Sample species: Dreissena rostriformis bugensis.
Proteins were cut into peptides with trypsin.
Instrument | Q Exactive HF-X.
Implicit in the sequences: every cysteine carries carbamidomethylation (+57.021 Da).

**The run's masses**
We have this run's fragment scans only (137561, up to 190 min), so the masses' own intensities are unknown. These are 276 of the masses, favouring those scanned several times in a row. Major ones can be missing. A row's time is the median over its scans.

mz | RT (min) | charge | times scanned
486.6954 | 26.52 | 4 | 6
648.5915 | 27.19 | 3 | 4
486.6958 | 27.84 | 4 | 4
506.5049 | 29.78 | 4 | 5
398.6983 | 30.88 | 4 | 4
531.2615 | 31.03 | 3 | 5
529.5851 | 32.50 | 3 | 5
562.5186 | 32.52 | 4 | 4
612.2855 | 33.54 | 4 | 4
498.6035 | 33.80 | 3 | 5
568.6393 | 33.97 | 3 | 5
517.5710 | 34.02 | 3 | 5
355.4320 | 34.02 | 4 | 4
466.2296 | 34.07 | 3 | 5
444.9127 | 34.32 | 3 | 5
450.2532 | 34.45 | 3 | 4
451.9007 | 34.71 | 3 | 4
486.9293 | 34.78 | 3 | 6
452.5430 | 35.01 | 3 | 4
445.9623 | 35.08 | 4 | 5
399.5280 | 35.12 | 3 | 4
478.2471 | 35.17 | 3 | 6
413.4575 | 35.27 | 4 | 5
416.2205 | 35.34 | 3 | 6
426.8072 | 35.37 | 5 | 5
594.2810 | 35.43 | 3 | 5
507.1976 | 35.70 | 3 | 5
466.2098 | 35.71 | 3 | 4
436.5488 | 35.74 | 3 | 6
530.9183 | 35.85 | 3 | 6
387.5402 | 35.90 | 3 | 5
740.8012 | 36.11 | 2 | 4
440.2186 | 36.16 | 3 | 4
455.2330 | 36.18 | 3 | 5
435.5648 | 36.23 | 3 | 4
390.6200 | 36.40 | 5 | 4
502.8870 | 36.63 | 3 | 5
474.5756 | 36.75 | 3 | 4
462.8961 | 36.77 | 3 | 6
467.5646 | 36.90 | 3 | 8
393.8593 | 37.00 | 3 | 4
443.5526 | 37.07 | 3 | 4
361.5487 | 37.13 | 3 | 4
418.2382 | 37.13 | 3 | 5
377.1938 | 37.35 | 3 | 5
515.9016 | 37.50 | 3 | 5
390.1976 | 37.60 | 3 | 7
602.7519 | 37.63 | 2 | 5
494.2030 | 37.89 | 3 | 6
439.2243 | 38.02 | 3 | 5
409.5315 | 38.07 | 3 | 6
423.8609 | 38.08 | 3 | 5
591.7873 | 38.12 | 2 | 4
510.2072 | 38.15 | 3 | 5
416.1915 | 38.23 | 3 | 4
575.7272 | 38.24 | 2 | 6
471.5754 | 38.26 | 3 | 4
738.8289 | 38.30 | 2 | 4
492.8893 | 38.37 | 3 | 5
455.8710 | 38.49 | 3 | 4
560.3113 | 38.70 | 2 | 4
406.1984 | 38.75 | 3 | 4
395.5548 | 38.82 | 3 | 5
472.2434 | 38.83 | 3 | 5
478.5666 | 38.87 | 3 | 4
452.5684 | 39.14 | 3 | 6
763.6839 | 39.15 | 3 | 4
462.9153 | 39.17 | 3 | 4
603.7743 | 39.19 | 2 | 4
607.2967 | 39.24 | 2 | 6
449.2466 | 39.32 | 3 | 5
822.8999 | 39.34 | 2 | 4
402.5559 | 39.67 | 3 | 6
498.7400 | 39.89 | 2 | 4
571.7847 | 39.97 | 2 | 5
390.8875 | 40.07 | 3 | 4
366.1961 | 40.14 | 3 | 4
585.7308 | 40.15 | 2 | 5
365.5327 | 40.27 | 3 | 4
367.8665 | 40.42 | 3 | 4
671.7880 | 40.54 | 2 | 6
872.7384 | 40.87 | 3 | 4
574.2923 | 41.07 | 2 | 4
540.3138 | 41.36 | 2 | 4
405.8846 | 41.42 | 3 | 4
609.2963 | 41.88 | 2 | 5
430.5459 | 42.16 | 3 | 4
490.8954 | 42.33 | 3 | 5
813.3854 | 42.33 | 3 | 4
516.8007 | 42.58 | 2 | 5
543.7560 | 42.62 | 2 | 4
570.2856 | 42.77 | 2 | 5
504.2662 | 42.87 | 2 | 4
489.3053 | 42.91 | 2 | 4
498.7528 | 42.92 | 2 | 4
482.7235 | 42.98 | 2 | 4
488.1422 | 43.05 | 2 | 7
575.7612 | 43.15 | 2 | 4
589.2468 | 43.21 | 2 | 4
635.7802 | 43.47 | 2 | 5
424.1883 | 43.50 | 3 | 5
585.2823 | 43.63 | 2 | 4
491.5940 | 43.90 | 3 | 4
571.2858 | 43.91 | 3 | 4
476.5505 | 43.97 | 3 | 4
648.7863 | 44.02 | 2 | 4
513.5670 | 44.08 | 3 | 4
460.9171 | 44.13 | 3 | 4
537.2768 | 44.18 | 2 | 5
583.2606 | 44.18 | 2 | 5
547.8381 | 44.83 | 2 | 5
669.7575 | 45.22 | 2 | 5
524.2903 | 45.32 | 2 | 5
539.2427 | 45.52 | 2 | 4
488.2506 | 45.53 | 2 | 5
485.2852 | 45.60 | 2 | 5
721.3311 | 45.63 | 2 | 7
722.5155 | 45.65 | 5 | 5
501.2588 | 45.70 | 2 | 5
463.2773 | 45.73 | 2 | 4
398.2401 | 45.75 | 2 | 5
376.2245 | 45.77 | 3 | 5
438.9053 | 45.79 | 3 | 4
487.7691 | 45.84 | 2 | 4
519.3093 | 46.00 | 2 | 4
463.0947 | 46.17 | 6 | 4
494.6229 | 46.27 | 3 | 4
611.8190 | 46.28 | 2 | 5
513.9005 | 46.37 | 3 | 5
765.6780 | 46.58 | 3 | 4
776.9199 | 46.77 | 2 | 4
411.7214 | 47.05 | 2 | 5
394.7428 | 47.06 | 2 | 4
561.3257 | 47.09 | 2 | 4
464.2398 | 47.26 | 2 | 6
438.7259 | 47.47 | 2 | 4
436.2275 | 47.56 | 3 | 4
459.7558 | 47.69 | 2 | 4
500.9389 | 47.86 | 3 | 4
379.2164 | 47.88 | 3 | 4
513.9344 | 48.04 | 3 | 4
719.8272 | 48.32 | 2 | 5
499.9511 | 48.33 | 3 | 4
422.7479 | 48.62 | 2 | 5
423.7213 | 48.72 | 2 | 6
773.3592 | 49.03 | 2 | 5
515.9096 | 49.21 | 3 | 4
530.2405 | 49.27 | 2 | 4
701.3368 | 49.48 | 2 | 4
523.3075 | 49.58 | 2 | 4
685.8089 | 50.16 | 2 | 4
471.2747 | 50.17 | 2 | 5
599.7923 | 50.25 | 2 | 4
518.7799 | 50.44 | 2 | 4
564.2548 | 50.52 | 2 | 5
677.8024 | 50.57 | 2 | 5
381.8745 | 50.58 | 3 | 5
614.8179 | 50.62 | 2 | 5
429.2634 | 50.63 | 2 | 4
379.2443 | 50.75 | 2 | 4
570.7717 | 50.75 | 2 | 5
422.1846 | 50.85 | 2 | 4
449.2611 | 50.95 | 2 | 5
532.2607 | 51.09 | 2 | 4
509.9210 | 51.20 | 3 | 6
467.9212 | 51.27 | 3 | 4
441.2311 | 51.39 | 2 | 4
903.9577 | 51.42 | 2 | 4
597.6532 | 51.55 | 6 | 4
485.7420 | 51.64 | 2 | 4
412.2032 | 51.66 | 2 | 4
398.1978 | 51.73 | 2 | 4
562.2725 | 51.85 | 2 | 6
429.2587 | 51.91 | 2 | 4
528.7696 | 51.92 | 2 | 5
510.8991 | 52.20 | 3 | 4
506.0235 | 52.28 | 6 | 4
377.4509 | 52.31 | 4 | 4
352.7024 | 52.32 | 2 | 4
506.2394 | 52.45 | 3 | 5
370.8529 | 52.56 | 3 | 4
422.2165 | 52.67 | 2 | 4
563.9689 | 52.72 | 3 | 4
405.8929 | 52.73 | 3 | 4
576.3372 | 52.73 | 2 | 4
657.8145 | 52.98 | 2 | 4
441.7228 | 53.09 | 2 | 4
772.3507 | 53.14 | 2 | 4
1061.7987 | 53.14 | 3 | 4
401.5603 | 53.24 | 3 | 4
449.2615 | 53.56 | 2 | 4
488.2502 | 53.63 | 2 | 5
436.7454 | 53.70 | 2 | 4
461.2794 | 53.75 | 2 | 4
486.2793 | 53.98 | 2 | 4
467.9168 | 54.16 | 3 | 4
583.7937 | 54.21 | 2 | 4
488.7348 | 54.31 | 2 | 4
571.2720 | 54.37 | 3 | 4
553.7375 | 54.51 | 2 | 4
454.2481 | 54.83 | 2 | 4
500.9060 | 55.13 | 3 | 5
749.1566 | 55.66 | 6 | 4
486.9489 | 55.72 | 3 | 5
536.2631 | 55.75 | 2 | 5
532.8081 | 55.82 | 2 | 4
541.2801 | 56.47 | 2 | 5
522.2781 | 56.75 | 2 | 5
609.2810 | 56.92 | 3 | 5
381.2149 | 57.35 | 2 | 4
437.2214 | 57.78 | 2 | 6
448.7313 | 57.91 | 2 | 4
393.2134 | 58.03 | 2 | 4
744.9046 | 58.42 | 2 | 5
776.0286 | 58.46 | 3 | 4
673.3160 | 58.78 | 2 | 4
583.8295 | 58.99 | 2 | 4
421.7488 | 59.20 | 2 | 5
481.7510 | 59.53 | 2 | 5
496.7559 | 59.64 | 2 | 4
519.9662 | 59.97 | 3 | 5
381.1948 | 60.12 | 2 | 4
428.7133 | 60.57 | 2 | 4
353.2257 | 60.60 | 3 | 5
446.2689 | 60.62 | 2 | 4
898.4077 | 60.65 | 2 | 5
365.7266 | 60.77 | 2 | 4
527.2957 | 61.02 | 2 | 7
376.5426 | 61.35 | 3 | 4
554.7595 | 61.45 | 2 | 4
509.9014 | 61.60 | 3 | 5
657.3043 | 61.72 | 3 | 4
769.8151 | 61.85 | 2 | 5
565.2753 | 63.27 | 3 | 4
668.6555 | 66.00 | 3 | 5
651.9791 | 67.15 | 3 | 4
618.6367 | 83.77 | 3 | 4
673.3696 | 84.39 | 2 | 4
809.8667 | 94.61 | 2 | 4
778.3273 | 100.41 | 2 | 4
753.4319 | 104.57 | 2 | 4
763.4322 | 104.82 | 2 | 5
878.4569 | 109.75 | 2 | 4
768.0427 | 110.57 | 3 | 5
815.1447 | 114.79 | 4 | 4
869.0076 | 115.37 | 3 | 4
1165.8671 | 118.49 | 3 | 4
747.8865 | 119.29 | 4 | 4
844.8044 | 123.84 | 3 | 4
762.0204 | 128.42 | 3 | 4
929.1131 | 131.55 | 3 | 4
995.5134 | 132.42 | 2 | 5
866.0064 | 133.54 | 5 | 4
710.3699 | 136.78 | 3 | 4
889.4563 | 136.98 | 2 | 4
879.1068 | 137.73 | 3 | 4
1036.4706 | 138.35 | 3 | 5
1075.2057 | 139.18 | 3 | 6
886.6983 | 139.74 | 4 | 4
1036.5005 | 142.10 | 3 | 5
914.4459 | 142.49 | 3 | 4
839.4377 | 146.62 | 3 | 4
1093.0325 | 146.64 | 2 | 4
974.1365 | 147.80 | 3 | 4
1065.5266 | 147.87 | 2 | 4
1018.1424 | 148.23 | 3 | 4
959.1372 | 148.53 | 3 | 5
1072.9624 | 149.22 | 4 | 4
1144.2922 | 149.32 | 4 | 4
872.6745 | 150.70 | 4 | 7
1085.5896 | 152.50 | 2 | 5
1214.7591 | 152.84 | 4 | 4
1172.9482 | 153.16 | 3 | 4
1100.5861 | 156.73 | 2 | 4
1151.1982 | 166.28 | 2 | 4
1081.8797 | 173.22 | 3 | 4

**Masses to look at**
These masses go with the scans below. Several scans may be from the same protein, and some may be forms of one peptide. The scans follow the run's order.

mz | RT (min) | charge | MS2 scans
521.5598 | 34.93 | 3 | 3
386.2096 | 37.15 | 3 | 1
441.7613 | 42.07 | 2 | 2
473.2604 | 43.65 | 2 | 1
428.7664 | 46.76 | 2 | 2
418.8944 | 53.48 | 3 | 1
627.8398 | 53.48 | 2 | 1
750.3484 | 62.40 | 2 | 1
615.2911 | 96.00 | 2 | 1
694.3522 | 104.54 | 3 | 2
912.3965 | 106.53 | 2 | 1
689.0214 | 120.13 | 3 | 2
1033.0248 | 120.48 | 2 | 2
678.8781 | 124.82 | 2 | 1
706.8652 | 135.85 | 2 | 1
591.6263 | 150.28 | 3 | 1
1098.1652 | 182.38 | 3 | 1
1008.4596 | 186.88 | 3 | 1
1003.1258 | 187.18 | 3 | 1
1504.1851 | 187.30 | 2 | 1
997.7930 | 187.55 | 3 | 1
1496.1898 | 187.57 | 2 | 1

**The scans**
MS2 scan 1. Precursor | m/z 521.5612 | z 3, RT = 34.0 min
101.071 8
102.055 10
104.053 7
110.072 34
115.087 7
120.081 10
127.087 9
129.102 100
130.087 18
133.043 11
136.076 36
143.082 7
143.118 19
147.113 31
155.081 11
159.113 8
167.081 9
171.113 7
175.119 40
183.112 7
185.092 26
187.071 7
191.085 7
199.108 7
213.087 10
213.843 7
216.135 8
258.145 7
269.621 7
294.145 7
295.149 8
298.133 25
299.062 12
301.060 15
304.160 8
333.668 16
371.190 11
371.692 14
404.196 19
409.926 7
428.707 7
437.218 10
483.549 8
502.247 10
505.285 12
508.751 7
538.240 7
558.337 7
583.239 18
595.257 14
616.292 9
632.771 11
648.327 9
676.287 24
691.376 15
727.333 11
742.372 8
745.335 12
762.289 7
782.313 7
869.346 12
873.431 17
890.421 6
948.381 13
Candidates, best first:
  [Acetyl]-SRHDGVSCDSCLK (confidence 90%)
Source protein: RING-type E3 ubiquitin transferase (DPMN_164063, A0A9D4ETF6, Dreissena polymorpha)
Explained peaks:
mz,ion
102.055,a1
110.072,imm(H)
129.102,y1-18
130.087,y1-17
133.043,imm(C(cam))
147.113,y1
269.621,b4^2
298.133,b5^2
538.240,b4
595.257,b5
782.313,y6
869.346,y7

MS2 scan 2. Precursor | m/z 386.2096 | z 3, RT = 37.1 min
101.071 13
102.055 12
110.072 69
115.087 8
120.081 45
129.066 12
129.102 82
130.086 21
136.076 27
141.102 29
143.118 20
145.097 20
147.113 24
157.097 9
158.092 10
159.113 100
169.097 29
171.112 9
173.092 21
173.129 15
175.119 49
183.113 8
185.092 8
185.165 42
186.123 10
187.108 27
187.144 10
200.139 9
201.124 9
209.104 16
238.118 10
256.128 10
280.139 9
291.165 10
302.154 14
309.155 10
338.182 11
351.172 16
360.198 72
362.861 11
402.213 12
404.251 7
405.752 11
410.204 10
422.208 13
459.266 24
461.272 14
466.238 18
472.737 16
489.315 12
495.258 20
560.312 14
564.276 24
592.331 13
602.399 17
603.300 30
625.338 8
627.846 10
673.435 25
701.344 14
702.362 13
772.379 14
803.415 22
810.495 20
Candidates, best first:
  VITAAHCLSGK (confidence 99%)
Source protein: Peptidase S1 domain-containing protein (DPMN_035488, A0A9D4M8W1, Dreissena polymorpha)
Explained peaks:
mz,ion
110.072,imm(H)
129.102,y1-18
130.086,y1-17
147.113,y1
185.165,a2
186.123,y2-18
187.108,y2-17
280.139,int. AAH
291.165,y3
351.172,y6^2
404.251,y4
422.208,y8^2
472.737,y9^2
564.276,y5
701.344,y6
772.379,y7

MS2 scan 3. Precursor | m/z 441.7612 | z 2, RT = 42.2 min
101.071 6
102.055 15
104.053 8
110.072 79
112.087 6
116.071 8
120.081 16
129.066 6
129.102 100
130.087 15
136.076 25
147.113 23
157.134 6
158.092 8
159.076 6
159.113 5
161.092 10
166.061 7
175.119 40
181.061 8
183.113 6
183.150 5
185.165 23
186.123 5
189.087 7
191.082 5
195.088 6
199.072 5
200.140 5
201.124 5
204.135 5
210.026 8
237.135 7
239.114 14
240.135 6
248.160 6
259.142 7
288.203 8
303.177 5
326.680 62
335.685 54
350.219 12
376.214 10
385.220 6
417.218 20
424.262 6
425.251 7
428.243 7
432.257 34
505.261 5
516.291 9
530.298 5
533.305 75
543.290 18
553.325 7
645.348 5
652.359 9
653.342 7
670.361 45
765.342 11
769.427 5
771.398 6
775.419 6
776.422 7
Candidates, best first:
  LVHTGVTR (confidence 99%)
Source protein: Rab GDP dissociation inhibitor (DPMN_121140, A0A9D4GSZ6, Dreissena polymorpha)
Explained peaks:
mz,ion
110.072,imm(H)
112.087,imm(R-17)
158.092,y1-17
159.076,int. TG
175.119,y1
183.113,int. VT-18
185.165,a2
201.124,int. VT
237.135,int. VH
239.114,int. HT
259.142,y2-17
326.680,y6-18^2
335.685,y6^2
350.219,b3
376.214,y7-18^2
385.220,y7^2
432.257,y4
533.305,y5
652.359,y6-18
653.342,y6-17
670.361,y6
769.427,y7

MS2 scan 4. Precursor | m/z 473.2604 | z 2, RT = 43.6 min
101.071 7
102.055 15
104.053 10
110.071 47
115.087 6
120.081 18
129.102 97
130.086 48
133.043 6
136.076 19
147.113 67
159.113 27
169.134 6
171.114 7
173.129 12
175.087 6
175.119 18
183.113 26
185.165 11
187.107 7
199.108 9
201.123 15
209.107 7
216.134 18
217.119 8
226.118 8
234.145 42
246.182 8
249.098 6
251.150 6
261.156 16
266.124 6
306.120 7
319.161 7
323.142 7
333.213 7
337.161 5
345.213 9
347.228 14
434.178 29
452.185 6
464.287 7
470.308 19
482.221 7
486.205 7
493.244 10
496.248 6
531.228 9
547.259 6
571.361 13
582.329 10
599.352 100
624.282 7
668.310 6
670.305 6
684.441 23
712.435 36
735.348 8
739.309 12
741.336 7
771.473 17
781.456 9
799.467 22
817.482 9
Candidates, best first:
  HAYNISIK (confidence 45%)
  other (confidence 55%)
Source protein: Translation initiation factor eIF2B subunit epsilon (DPMN_116604, A0A9D4KNB9, Dreissena polymorpha), if the peptide is right
Explained peaks:
mz,ion
110.071,imm(H)
129.102,y1-18
130.086,y1-17
136.076,imm(Y)
147.113,y1
209.107,b2
347.228,y3
486.205,b4
668.310,b6-18

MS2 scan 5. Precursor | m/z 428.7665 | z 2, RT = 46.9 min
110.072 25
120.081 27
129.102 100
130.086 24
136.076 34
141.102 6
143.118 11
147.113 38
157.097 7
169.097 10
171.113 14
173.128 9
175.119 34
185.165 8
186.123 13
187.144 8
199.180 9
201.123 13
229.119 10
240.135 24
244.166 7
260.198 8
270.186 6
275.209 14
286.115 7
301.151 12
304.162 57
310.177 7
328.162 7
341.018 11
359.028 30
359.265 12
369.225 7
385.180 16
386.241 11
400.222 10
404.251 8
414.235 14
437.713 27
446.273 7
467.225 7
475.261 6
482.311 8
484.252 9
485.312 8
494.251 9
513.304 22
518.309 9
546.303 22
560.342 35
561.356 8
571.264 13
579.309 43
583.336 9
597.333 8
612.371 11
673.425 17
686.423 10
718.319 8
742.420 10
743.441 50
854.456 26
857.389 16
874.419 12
Candidates, best first:
  IGNNVVIK (confidence 75%)
  other (confidence 25%)
Source protein: Translation initiation factor eIF2B subunit epsilon (DPMN_116604, A0A9D4KNB9, Dreissena polymorpha), if the peptide is right
Explained peaks:
mz,ion
129.102,y1-18
130.086,y1-17
143.118,a2
147.113,y1
171.113,b2
260.198,y2
359.265,y3
597.333,b6
686.423,y6
743.441,y7
Likely co-fragmented peptide: GKDIVVLGVEKK, charge 3, m/z 428.93; its peaks: b2 186.123, y2 275.209, b3 301.151, y3 404.251, b4 414.235, b5 513.304, y5 560.342, b6 612.371, y6 673.425

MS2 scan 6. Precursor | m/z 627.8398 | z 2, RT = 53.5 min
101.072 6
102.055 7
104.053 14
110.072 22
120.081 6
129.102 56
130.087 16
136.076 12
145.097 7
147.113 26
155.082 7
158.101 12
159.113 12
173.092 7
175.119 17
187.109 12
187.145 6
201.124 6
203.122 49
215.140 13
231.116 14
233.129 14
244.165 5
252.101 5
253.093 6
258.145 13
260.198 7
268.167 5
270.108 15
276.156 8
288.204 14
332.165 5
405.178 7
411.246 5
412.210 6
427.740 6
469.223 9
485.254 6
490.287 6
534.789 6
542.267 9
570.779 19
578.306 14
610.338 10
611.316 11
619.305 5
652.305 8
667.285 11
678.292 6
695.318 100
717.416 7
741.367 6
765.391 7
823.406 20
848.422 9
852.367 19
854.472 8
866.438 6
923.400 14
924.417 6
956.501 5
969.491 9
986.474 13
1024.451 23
Candidates, best first:
  VSVDHNITLEK (confidence 99%)
Source protein: Anaphase-promoting complex subunit 4-like WD40 domain-containing protein (DPMN_035660, A0A9D4RL79, Dreissena polymorpha)
Explained peaks:
mz,ion
102.055,imm(E)
110.072,imm(H)
129.102,y1-18
130.087,y1-17
147.113,y1
159.113,a2
187.109,b2
258.145,y2-18
268.167,b3-18
276.156,y2
427.740,y7^2
485.254,y8^2
490.287,y4
534.789,y9^2
578.306,y10^2
652.305,b6
717.416,y6
765.391,b7
848.422,b8-18
854.472,y7
866.438,b8

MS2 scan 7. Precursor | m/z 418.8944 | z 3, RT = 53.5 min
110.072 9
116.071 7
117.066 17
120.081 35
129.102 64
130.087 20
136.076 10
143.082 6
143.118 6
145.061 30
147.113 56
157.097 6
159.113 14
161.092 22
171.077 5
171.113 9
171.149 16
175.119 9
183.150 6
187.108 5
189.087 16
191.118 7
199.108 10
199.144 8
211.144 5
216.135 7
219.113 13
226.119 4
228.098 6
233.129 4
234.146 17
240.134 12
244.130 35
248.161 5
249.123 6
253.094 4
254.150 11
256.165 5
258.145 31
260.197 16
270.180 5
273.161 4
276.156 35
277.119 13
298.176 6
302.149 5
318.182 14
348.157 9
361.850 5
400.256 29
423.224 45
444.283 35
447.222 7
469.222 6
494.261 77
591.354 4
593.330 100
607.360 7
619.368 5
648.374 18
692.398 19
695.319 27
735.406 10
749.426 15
Same neutral mass as scan 6, in a different charge state and at about the same time. The peaks in common include that scan's b2, y1 and y2.
Candidates, best first:
  VSVDHNITLEK (confidence 90%)
Source protein: Anaphase-promoting complex subunit 4-like WD40 domain-containing protein (DPMN_035660, A0A9D4RL79, Dreissena polymorpha)
Explained peaks:
mz,ion
110.072,imm(H)
129.102,y1-18
130.087,y1-17
147.113,y1
159.113,a2
187.108,b2
258.145,y2-18
276.156,y2

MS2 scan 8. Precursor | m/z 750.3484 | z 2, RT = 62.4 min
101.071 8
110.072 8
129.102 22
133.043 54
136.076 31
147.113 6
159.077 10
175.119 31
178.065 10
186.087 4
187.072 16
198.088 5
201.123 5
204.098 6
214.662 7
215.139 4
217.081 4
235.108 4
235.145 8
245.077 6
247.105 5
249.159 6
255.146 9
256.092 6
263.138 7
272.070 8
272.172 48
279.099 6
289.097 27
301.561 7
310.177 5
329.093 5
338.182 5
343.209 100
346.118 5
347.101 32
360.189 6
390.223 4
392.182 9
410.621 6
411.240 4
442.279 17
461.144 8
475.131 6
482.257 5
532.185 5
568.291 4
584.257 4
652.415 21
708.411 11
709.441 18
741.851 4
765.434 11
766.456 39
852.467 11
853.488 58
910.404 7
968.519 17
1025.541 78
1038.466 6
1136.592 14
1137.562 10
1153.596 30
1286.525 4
Candidates, best first:
  DACQGDSGGPLVAPR (confidence 99%)
Source protein: Peptidase S1 domain-containing protein (DPMN_035488, A0A9D4M8W1, Dreissena polymorpha)
Explained peaks:
mz,ion
101.071,imm(Q)
133.043,imm(C(cam))
159.077,a2
175.119,y1
186.087,int. QG
187.072,b2
255.146,y2-17
272.172,y2
289.097,int. CQ
329.093,b3-18
343.209,y3
346.118,int. CQG
347.101,b3
442.279,y4
461.144,int. CQGD
532.185,b5
568.291,y12-18^2
652.415,y6
709.441,y7
766.456,y8
853.488,y9
968.519,y10
1025.541,y11
1153.596,y12

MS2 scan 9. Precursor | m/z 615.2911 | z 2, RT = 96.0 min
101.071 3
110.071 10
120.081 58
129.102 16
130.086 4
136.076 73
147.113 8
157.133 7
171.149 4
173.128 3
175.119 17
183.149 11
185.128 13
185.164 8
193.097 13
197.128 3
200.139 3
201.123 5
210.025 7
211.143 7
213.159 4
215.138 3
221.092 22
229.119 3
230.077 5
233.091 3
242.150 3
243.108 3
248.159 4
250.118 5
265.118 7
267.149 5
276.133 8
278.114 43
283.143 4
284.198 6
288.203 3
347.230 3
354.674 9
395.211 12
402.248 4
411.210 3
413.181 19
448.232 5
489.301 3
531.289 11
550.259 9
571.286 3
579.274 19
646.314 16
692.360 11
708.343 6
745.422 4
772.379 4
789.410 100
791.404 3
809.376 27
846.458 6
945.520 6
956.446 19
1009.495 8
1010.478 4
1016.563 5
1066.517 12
Candidates, best first:
  YGGFPIM[Oxidation]CLR (confidence 95%)
Source protein: Anaphase-promoting complex subunit 4-like WD40 domain-containing protein (DPMN_035660, A0A9D4RL79, Dreissena polymorpha)
Explained peaks:
mz,ion
120.081,imm(F)
136.076,imm(Y)
175.119,y1
193.097,a2
221.092,b2
250.118,a3
278.114,b3
288.203,y2
448.232,y3
1009.495,y8
1066.517,y9

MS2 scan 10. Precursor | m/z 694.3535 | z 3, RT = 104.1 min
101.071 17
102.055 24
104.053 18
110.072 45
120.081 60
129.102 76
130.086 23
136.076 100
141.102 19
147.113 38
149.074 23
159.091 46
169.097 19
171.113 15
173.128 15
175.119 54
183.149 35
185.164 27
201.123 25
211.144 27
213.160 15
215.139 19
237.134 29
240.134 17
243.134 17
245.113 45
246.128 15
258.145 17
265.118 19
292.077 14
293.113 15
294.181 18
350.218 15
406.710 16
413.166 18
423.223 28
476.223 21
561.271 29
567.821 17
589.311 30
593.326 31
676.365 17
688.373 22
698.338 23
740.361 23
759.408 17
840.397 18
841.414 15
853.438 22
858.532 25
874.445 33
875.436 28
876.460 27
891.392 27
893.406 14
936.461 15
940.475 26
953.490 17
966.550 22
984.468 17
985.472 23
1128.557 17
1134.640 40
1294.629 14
Candidates, best first:
  IPADEKEGLSTSLM[Oxidation]GIFEK (confidence 99%)
Source protein: Rab GDP dissociation inhibitor (DPMN_121140, A0A9D4GSZ6, Dreissena polymorpha)
Explained peaks:
mz,ion
102.055,imm(E)
104.053,imm(M)
120.081,imm(F)
129.102,y1-18
130.086,y1-17
147.113,y1
183.149,a2
211.144,b2
258.145,y2-18
413.166,int. PADE
423.223,y3
593.326,y5
676.365,y6-64
740.361,y6
840.397,b8
853.438,y7
936.461,b9-17
940.475,y8
953.490,b9
1128.557,y10

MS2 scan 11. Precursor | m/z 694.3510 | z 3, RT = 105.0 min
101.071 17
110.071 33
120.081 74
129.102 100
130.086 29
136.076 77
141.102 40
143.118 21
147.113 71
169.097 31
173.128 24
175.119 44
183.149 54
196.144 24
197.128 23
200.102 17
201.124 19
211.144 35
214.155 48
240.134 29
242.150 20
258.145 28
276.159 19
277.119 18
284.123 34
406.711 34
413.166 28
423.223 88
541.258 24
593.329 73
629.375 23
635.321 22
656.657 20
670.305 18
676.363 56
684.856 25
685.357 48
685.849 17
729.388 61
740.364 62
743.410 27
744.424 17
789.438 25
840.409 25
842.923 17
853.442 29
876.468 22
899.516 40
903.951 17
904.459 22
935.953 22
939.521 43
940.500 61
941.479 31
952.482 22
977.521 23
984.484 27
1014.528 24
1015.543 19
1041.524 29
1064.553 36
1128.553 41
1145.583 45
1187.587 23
The same precursor as scan 10. Recurring here: scan 10's b2, b8, y1, y3, y5, y6, y7 and y10.
Candidates, best first:
  IPADEKEGLSTSLM[Oxidation]GIFEK (confidence 99%)
Source protein: Rab GDP dissociation inhibitor (DPMN_121140, A0A9D4GSZ6, Dreissena polymorpha)
Explained peaks:
mz,ion
120.081,imm(F)
129.102,y1-18
130.086,y1-17
147.113,y1
183.149,a2
211.144,b2
258.145,y2-18
284.123,int. PAD
413.166,int. PADE
423.223,y3
541.258,int. PADEK
593.329,y5
656.657,y18^3
670.305,int. PADEKE
676.363,y6-64
740.364,y6
840.409,b8
842.923,y15^2
853.442,y7
935.953,y17^2
952.482,y18-64^2
984.484,y18^2
1041.524,y9
1128.553,y10

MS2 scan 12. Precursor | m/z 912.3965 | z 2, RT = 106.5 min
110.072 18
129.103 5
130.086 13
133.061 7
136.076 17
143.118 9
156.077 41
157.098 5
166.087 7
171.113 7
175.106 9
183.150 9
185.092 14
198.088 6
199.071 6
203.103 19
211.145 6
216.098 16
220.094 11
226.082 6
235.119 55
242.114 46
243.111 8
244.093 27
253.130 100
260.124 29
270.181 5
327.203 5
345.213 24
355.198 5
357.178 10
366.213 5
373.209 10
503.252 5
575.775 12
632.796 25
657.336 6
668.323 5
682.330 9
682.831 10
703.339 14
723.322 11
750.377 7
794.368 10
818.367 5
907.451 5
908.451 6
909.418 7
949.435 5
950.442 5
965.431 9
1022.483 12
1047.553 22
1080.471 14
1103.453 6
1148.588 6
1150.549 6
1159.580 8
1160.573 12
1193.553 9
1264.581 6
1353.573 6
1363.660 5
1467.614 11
Candidates, best first:
  NEINCLDFDYTYTR (confidence 99%)
Source protein: Anaphase-promoting complex subunit 4-like WD40 domain-containing protein (DPMN_035660, A0A9D4RL79, Dreissena polymorpha)
Explained peaks:
mz,ion
136.076,imm(Y)
216.098,a2
226.082,b2-18
244.093,b2
357.178,b3
703.339,y5
818.367,y6
965.431,y7
1080.471,y8
1103.453,b9-18
1193.553,y9
1353.573,y10
1467.614,y11

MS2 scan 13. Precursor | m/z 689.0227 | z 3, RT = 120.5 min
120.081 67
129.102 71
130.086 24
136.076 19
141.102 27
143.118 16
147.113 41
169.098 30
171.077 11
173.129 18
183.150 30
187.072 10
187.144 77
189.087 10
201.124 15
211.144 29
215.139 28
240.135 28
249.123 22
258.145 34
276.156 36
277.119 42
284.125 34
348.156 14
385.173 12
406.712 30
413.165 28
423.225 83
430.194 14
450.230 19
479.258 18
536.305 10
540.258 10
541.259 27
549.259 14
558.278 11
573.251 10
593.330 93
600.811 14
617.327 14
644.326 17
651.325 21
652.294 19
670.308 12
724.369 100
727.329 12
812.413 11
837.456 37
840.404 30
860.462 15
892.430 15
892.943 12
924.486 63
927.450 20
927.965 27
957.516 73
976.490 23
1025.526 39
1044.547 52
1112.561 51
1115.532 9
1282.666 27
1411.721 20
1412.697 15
Against scan 11, this peptide measures about 15.98 Da lighter. Shared peaks include that scan's b2, b8, y1, y3 and y5. Moved by the same mass, divided by the ion's charge: that scan's y6 to 724.369, y7 to 837.456, y9 to 1025.526, y10 to 1112.561, y17^2 to 927.965.
Candidates, best first:
  IPADEKEGLSTSLMGIFEK (confidence 99%)
Source protein: Rab GDP dissociation inhibitor (DPMN_121140, A0A9D4GSZ6, Dreissena polymorpha)
Explained peaks:
mz,ion
120.081,imm(F)
129.102,y1-18
130.086,y1-17
141.102,int. PA-28
147.113,y1
169.098,int. PA
171.077,int. ST-18
173.129,int. LS-28
183.150,a2
187.072,int. AD
189.087,int. ST
201.124,int. LS
211.144,b2
249.123,int. FE-28
258.145,y2-18
276.156,y2
277.119,int. FE
284.125,int. PAD
413.165,int. PADE
423.225,y3
536.305,y4
541.259,int. PADEK
593.330,y5
651.325,y18^3
670.308,int. PADEKE
724.369,y6
812.413,a8
837.456,y7
840.404,b8
892.430,y16^2
924.486,y8
927.965,y17^2
976.490,y18^2
1025.526,y9
1112.561,y10
1282.666,y12
1411.721,y13

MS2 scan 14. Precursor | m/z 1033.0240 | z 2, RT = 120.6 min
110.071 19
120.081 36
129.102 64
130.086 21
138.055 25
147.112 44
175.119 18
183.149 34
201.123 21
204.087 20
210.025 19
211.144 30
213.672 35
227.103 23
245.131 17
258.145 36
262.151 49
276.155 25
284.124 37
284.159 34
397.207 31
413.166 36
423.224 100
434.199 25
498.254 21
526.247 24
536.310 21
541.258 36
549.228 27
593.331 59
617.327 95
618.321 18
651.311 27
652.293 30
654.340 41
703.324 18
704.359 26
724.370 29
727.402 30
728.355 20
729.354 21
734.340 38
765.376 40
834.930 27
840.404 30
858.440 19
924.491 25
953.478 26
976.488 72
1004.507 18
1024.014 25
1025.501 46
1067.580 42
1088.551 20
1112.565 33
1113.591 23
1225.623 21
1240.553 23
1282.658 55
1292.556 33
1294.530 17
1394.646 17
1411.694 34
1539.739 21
Same neutral mass as scan 13, in a different charge state and at about the same time. The peaks in common include scan 13's y4, y5, y6, y8, y10, y12, y13 and y18^2.
Candidates, best first:
  IPADEKEGLSTSLMGIFEK (confidence 99%)
Source protein: Rab GDP dissociation inhibitor (DPMN_121140, A0A9D4GSZ6, Dreissena polymorpha)
Explained peaks:
mz,ion
120.081,imm(F)
129.102,y1-18
130.086,y1-17
147.112,y1
183.149,a2
201.123,int. LS
211.144,b2
245.131,int. LM
258.145,y2-18
276.155,y2
284.124,int. PAD
397.207,b4
413.166,int. PADE
423.224,y3
498.254,a5
526.247,b5
536.310,y4
541.258,int. PADEK
593.331,y5
654.340,b6
724.370,y6
728.355,b14-17^2
765.376,b15^2
834.930,y15^2
840.404,b8
924.491,y8
953.478,b9
976.488,y18^2
1024.014,precursor-18^2
1112.565,y10
1282.658,y12
1411.694,y13

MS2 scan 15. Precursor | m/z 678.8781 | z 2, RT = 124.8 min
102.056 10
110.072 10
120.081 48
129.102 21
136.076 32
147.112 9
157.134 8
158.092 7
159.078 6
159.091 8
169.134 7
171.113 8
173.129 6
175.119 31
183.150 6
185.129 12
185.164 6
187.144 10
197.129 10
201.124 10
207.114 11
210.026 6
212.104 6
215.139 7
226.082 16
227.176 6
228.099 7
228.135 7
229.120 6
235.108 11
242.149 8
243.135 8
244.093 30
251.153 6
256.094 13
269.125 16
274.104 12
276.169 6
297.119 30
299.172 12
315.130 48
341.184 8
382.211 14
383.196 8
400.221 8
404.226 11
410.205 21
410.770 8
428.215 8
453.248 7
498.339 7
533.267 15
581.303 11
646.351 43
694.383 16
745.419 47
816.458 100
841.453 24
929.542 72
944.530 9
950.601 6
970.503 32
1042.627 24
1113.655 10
Candidates, best first:
  ENALLAVIEQTR (confidence 99%)
Source protein: Uncharacterized protein (DPMN_170076, A0A9D4ICK6, Dreissena polymorpha)
Explained peaks:
mz,ion
102.056,a1
157.134,int. AL-28
158.092,y1-17
171.113,int. AV
175.119,y1
185.129,int. AL
215.139,int. IE-28
226.082,b2-18
227.176,int. LL
243.135,int. IE
244.093,b2
276.169,y2
297.119,b3-18
299.172,int. NAL
315.130,b3
400.221,y7-17^2
404.226,y3
410.205,b4-18
428.215,b4
533.267,y4
646.351,y5
694.383,b7-17
745.419,y6
816.458,y7
929.542,y8
1042.627,y9
1113.655,y10

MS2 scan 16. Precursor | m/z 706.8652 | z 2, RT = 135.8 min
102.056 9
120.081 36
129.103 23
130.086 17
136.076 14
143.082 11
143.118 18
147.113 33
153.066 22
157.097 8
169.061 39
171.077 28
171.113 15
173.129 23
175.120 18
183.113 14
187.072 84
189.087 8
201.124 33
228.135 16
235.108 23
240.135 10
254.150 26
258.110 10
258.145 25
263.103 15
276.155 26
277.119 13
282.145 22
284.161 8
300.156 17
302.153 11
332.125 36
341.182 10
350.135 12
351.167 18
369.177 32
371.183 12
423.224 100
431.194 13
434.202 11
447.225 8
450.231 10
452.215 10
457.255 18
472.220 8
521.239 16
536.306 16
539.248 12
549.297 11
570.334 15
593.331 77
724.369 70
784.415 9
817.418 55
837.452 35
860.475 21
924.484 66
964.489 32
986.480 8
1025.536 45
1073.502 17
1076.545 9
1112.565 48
Candidates, best first:
  EGLSTSLMGIFEK selected as M+1 (confidence 99%)
Source protein: Rab GDP dissociation inhibitor (DPMN_121140, A0A9D4GSZ6, Dreissena polymorpha)
Explained peaks:
mz,ion
102.056,a1
120.081,imm(F)
129.103,y1-18
130.086,y1-17
143.118,int. GL-28
147.113,y1
169.061,b2-18
171.077,int. ST-18
171.113,int. GL
173.129,int. LS-28
183.113,int. LS-18
187.072,b2
189.087,int. ST
201.124,int. LS
258.145,y2-18
276.155,y2
277.119,int. FE
282.145,b3-18
300.156,b3
302.153,int. LMG
369.177,b4-18
423.224,y3
447.225,int. GIFE
536.306,y4
593.331,y5
724.369,y6
837.452,y7
924.484,y8
1025.536,y9
1112.565,y10

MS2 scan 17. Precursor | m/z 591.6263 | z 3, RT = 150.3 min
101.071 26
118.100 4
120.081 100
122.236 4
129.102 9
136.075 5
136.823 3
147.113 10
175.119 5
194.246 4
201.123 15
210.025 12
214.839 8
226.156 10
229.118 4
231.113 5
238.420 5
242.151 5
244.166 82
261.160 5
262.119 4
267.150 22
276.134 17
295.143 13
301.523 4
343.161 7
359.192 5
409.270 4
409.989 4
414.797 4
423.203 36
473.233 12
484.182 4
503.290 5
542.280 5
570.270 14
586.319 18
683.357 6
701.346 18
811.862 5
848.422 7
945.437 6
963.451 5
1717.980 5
Candidates, best first:
  FFQFLQNFDINDPK (confidence 99%)
Source protein: Rab GDP dissociation inhibitor (DPMN_121140, A0A9D4GSZ6, Dreissena polymorpha)
Explained peaks:
mz,ion
101.071,imm(Q)
120.081,imm(F)
129.102,y1-18
147.113,y1
201.123,int. DI-28
226.156,y2-18
229.118,int. DI
242.151,int. LQ
244.166,y2
261.160,int. FL
262.119,int. NF
267.150,a2
276.134,int. FQ
295.143,b2
343.161,int. DIN
359.192,y3
423.203,b3
473.233,y4
542.280,a4
570.270,b4
586.319,y5
683.357,b5
701.346,y6
848.422,y7
945.437,y8-17

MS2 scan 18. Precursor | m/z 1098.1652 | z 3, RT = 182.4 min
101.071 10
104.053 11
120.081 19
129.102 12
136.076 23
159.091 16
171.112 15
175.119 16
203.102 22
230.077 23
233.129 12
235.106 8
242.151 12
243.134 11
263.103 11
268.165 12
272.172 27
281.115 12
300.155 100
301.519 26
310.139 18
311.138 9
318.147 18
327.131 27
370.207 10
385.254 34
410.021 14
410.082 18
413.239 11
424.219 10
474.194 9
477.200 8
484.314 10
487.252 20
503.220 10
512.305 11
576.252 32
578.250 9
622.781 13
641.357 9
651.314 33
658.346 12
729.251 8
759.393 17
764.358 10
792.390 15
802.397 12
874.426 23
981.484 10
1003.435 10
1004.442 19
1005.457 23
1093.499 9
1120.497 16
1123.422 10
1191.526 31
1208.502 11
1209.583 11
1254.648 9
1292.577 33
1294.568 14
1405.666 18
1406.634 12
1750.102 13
Candidates, best first:
  [Acetyl]-MNDPNDFSDLQQQALQLTADMDTGTDLPR (confidence 90%)
Source protein: Uncharacterized protein (DPMN_170076, A0A9D4ICK6, Dreissena polymorpha)
Explained peaks:
mz,ion
101.071,imm(Q)
104.053,imm(M)
120.081,imm(F)
175.119,y1
272.172,y2
327.131,int. NDP
370.207,int. LQQ
385.254,y3
474.194,int. PNDF
658.346,y6
729.251,b6
759.393,y7
874.426,y8
1005.457,y9
1120.497,y10
1191.526,y11
1292.577,y12
1405.666,y13

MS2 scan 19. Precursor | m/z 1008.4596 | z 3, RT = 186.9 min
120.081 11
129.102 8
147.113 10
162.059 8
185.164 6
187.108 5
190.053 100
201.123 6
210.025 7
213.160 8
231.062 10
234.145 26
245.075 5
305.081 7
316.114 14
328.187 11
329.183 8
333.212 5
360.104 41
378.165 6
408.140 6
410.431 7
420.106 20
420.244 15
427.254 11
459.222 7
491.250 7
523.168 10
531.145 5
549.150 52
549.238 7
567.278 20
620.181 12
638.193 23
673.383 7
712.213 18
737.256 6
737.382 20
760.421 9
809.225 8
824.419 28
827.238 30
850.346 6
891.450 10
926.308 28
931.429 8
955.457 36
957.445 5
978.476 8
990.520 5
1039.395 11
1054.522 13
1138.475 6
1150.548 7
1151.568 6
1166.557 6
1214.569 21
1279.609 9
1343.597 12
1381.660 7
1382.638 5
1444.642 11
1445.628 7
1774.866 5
Candidates, best first:
  [Acetyl]-M[Oxidation]DEDYDVIVLGTGLTECVMSGLM[Oxidation]SVSK (confidence 98%)
Source protein: Rab GDP dissociation inhibitor (DPMN_121140, A0A9D4GSZ6, Dreissena polymorpha)
Explained peaks:
mz,ion
129.102,y1-18
147.113,y1
162.059,a1
185.164,int. VI-28
187.108,int. SV
190.053,b1
213.160,int. VI
234.145,y2
245.075,int. DE
305.081,b2
328.187,int. DVI
329.183,int. LGTG
333.212,y3
360.104,int. DED
378.165,int. YDV
408.140,int. EDY
420.244,y4
427.254,int. DVIV
491.250,int. YDVI
523.168,int. DEDY
531.145,b4-18
549.150,b4
567.278,y5
673.383,y7-64
712.213,b5
737.382,y7
760.421,y8-64
809.225,b6-18
824.419,y8
827.238,b6
926.308,b7
955.457,y9
1039.395,b8
1054.522,y10
1138.475,b9
1214.569,y11
1279.609,y12-64
1343.597,y12
1444.642,y13

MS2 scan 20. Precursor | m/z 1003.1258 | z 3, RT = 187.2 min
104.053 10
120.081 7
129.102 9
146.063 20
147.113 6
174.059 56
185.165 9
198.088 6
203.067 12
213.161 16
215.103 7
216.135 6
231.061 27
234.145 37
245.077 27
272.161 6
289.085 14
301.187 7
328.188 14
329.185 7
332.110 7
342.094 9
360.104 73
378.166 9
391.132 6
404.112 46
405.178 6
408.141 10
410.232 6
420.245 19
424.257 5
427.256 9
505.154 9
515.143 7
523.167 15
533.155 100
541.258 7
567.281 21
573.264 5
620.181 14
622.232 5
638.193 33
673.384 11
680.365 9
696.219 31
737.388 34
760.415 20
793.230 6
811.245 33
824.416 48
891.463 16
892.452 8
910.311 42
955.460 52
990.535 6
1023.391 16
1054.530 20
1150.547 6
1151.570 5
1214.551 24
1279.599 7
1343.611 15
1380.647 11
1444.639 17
Against scan 19, this peptide measures about 16.00 Da lighter. Recurring here: scan 19's y5, y7, y8, y9, y10, y11, y12 and y13. Shifted by that mass: scan 19's b2 to 289.085, b4 to 533.155, b5 to 696.219, b6 to 811.245, b7 to 910.311.
Candidates, best first:
  [Acetyl]-MDEDYDVIVLGTGLTECVMSGLM[Oxidation]SVSK (confidence 95%)
Source protein: Rab GDP dissociation inhibitor (DPMN_121140, A0A9D4GSZ6, Dreissena polymorpha)
Explained peaks:
mz,ion
104.053,imm(M)
129.102,y1-18
146.063,a1
147.113,y1
174.059,b1
185.165,int. VI-28
213.161,int. VI
215.103,int. DV
216.135,y2-18
234.145,y2
245.077,int. DE
272.161,int. LGT
289.085,b2
328.188,int. DVI
329.185,int. LGTG
342.094,int. DED-18
360.104,int. DED
378.166,int. YDV
405.178,int. SGLM[Oxidation]
408.141,int. EDY
420.245,y4
427.256,int. DVIV
515.143,b4-18
523.167,int. DEDY
533.155,b4
567.281,y5
673.384,y7-64
680.365,y6
696.219,b5
737.388,y7
760.415,y8-64
793.230,b6-18
811.245,b6
824.416,y8
891.463,y9-64
910.311,b7
955.460,y9
990.535,y10-64
1023.391,b8
1054.530,y10
1214.551,y11
1279.599,y12-64
1343.611,y12
1380.647,y13-64
1444.639,y13

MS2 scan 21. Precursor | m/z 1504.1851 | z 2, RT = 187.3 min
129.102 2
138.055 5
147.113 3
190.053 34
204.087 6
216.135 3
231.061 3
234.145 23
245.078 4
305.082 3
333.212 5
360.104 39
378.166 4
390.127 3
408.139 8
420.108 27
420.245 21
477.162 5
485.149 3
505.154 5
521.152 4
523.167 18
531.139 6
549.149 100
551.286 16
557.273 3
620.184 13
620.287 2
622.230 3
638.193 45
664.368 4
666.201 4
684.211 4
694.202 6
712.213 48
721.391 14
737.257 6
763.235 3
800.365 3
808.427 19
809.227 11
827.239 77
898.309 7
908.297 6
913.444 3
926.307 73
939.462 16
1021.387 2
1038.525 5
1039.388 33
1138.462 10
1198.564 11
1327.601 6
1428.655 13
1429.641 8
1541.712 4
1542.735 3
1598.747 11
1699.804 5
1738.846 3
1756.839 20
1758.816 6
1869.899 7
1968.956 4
The same neutral mass as scan 20, in a different charge state and at about the same time. A modification may sit on another residue here, which would move the fragments between the two sites. Shared peaks include scan 20's y1, y2 and y4.
Candidates, best first:
  [Acetyl]-M[Oxidation]DEDYDVIVLGTGLTECVMSGLMSVSK (confidence 98%)
Source protein: Rab GDP dissociation inhibitor (DPMN_121140, A0A9D4GSZ6, Dreissena polymorpha)
Explained peaks:
mz,ion
129.102,y1-18
147.113,y1
190.053,b1
216.135,y2-18
234.145,y2
245.078,int. DE
305.082,b2
333.212,y3
360.104,int. DED
378.166,int. YDV
390.127,int. EDY-18
408.139,int. EDY
420.245,y4
485.149,b4-64
521.152,a4
523.167,int. DEDY
531.139,b4-18
549.149,b4
551.286,y5
664.368,y6
694.202,b5-18
712.213,b5
721.391,y7
808.427,y8
809.227,b6-18
827.239,b6
898.309,a7
908.297,b7-18
926.307,b7
939.462,y9
1021.387,b8-18
1038.525,y10
1039.388,b8
1138.462,b9
1198.564,y11
1327.601,y12
1428.655,y13
1598.747,y15
1699.804,y16
1756.839,y17
1869.899,y18
1968.956,y19

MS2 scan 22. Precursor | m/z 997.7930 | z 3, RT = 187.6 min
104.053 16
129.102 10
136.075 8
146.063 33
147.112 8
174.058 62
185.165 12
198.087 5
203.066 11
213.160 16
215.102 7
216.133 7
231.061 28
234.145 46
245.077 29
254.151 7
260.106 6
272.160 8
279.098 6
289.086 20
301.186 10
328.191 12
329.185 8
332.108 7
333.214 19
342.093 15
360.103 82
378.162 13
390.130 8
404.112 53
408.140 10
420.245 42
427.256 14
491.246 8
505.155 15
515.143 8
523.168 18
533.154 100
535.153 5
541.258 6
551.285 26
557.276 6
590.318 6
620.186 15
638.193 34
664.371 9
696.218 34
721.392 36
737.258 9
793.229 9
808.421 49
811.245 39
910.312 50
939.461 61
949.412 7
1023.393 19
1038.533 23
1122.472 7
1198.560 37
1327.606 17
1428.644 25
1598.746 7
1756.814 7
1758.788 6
Compared with scan 20, this peptide measures about 16.00 Da lighter. Shared peaks include that scan's b4, b5, b6, b7, b8, y1, y2 and y4. Moved by the same mass: that scan's y5 to 551.285, y6 to 664.371, y7 to 721.392, y8 to 808.421, y9 to 939.461.
Candidates, best first:
  [Acetyl]-MDEDYDVIVLGTGLTECVMSGLMSVSK (confidence 95%)
Source protein: Rab GDP dissociation inhibitor (DPMN_121140, A0A9D4GSZ6, Dreissena polymorpha)
Explained peaks:
mz,ion
104.053,imm(M)
129.102,y1-18
136.075,imm(Y)
146.063,a1
147.112,y1
174.058,b1
185.165,int. VI-28
213.160,int. VI
215.102,int. DV
216.133,y2-18
234.145,y2
245.077,int. DE
254.151,int. LGT-18
260.106,int. CV
272.160,int. LGT
279.098,int. DY
289.086,b2
333.214,y3
342.093,int. DED-18
360.103,int. DED
390.130,a3
408.140,int. EDY
420.245,y4
427.256,int. DVIV
491.246,int. YDVI
505.155,a4
515.143,b4-18
523.168,int. DEDY
533.154,b4
551.285,y5
664.371,y6
696.218,b5
721.392,y7
793.229,b6-18
808.421,y8
811.245,b6
910.312,b7
939.461,y9
1023.393,b8
1038.533,y10
1122.472,b9
1198.560,y11
1327.606,y12
1428.644,y13
1598.746,y15
1756.814,y17

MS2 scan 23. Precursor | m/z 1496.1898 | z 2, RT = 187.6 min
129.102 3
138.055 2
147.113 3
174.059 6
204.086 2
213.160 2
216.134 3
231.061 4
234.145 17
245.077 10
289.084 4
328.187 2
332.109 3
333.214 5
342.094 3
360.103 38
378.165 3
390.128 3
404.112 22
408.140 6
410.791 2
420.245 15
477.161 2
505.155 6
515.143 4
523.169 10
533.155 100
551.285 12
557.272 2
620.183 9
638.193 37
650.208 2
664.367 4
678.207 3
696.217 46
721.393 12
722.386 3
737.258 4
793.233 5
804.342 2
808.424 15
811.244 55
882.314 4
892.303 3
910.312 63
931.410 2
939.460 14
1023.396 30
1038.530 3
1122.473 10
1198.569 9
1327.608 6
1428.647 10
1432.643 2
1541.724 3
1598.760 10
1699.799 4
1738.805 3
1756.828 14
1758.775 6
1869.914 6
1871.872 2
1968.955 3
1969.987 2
The same neutral mass as scan 22, in a different charge state and at about the same time. Shared peaks include that scan's y8, y9, y10, y11, y12, y13, y15 and y17.
Candidates, best first:
  [Acetyl]-MDEDYDVIVLGTGLTECVMSGLMSVSK (confidence 95%)
Source protein: Rab GDP dissociation inhibitor (DPMN_121140, A0A9D4GSZ6, Dreissena polymorpha)
Explained peaks:
mz,ion
129.102,y1-18
147.113,y1
174.059,b1
213.160,int. VI
216.134,y2-18
234.145,y2
245.077,int. DE
289.084,b2
328.187,int. DVI
333.214,y3
342.094,int. DED-18
360.103,int. DED
378.165,int. YDV
390.128,a3
408.140,int. EDY
420.245,y4
505.155,a4
515.143,b4-18
523.169,int. DEDY
533.155,b4
551.285,y5
664.367,y6
678.207,b5-18
696.217,b5
721.393,y7
793.233,b6-18
808.424,y8
811.244,b6
882.314,a7
892.303,b7-18
910.312,b7
939.460,y9
1023.396,b8
1038.530,y10
1122.473,b9
1198.569,y11
1327.608,y12
1428.647,y13
1432.643,b13-18
1541.724,y14
1598.760,y15
1699.799,y16
1738.805,y17-18
1756.828,y17
1869.914,y18
1968.955,y19

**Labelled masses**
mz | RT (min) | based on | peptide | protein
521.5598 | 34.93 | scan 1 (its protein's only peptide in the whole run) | [Acetyl]-SRHDGVSCDSCLK | RING-type E3 ubiquitin transferase (A0A9D4ETF6) (rests on one peptide)
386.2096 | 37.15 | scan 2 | VITAAHCLSGK | Peptidase S1 domain-containing protein (A0A9D4M8W1)
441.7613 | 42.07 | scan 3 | LVHTGVTR | Rab GDP dissociation inhibitor (A0A9D4GSZ6)
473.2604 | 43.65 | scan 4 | HAYNISIK (only a guess) | Translation initiation factor eIF2B subunit epsilon (A0A9D4KNB9), if the peptide is right
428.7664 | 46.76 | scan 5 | IGNNVVIK (uncertain) | Translation initiation factor eIF2B subunit epsilon (A0A9D4KNB9), if the peptide is right
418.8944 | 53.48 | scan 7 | VSVDHNITLEK | Anaphase-promoting complex subunit 4-like WD40 domain-containing protein (A0A9D4RL79)
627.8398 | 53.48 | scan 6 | VSVDHNITLEK | Anaphase-promoting complex subunit 4-like WD40 domain-containing protein (A0A9D4RL79)
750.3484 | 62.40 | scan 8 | DACQGDSGGPLVAPR | Peptidase S1 domain-containing protein (A0A9D4M8W1)
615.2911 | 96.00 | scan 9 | YGGFPIM[Oxidation]CLR | Anaphase-promoting complex subunit 4-like WD40 domain-containing protein (A0A9D4RL79)
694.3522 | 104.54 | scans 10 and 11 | IPADEKEGLSTSLM[Oxidation]GIFEK | Rab GDP dissociation inhibitor (A0A9D4GSZ6)
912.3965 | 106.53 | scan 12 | NEINCLDFDYTYTR | Anaphase-promoting complex subunit 4-like WD40 domain-containing protein (A0A9D4RL79)
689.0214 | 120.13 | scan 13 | IPADEKEGLSTSLMGIFEK | Rab GDP dissociation inhibitor (A0A9D4GSZ6)
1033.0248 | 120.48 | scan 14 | IPADEKEGLSTSLMGIFEK | Rab GDP dissociation inhibitor (A0A9D4GSZ6)
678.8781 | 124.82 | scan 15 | ENALLAVIEQTR | Uncharacterized protein (A0A9D4ICK6)
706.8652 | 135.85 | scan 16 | EGLSTSLMGIFEK selected as M+1 | Rab GDP dissociation inhibitor (A0A9D4GSZ6)
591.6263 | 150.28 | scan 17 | FFQFLQNFDINDPK | Rab GDP dissociation inhibitor (A0A9D4GSZ6)
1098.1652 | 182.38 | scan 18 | [Acetyl]-MNDPNDFSDLQQQALQLTADMDTGTDLPR | Uncharacterized protein (A0A9D4ICK6)
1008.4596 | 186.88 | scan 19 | [Acetyl]-M[Oxidation]DEDYDVIVLGTGLTECVMSGLM[Oxidation]SVSK | Rab GDP dissociation inhibitor (A0A9D4GSZ6)
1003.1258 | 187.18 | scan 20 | [Acetyl]-MDEDYDVIVLGTGLTECVMSGLM[Oxidation]SVSK | Rab GDP dissociation inhibitor (A0A9D4GSZ6)
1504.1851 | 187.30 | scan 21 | [Acetyl]-M[Oxidation]DEDYDVIVLGTGLTECVMSGLMSVSK | Rab GDP dissociation inhibitor (A0A9D4GSZ6)
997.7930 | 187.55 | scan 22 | [Acetyl]-MDEDYDVIVLGTGLTECVMSGLMSVSK | Rab GDP dissociation inhibitor (A0A9D4GSZ6)
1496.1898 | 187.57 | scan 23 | [Acetyl]-MDEDYDVIVLGTGLTECVMSGLMSVSK | Rab GDP dissociation inhibitor (A0A9D4GSZ6)

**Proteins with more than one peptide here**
- Scans 2 and 8: 2 peptides of Peptidase S1 domain-containing protein (DPMN_035488, A0A9D4M8W1, Dreissena polymorpha). These scans cover residues 73-83 and 214-228 of its 267 residues.
- Scans 3, 10, 11, 13, 14, 16, 17, 19, 20, 21, 22 and 23: 5 peptides of Rab GDP dissociation inhibitor (DPMN_121140, A0A9D4GSZ6, Dreissena polymorpha). These scans cover residues 1-27, 91-98, 119-137 and 143-156 of its 443 residues.
- Scans 6, 7, 9 and 12: 3 peptides of Anaphase-promoting complex subunit 4-like WD40 domain-containing protein (DPMN_035660, A0A9D4RL79, Dreissena polymorpha). These scans cover residues 29-39, 84-93 and 152-165 of its 374 residues.
- Scans 15 and 18: 2 peptides of Uncharacterized protein (DPMN_170076, A0A9D4ICK6, Dreissena polymorpha). These scans cover residues 1-29 and 107-118 of its 221 residues.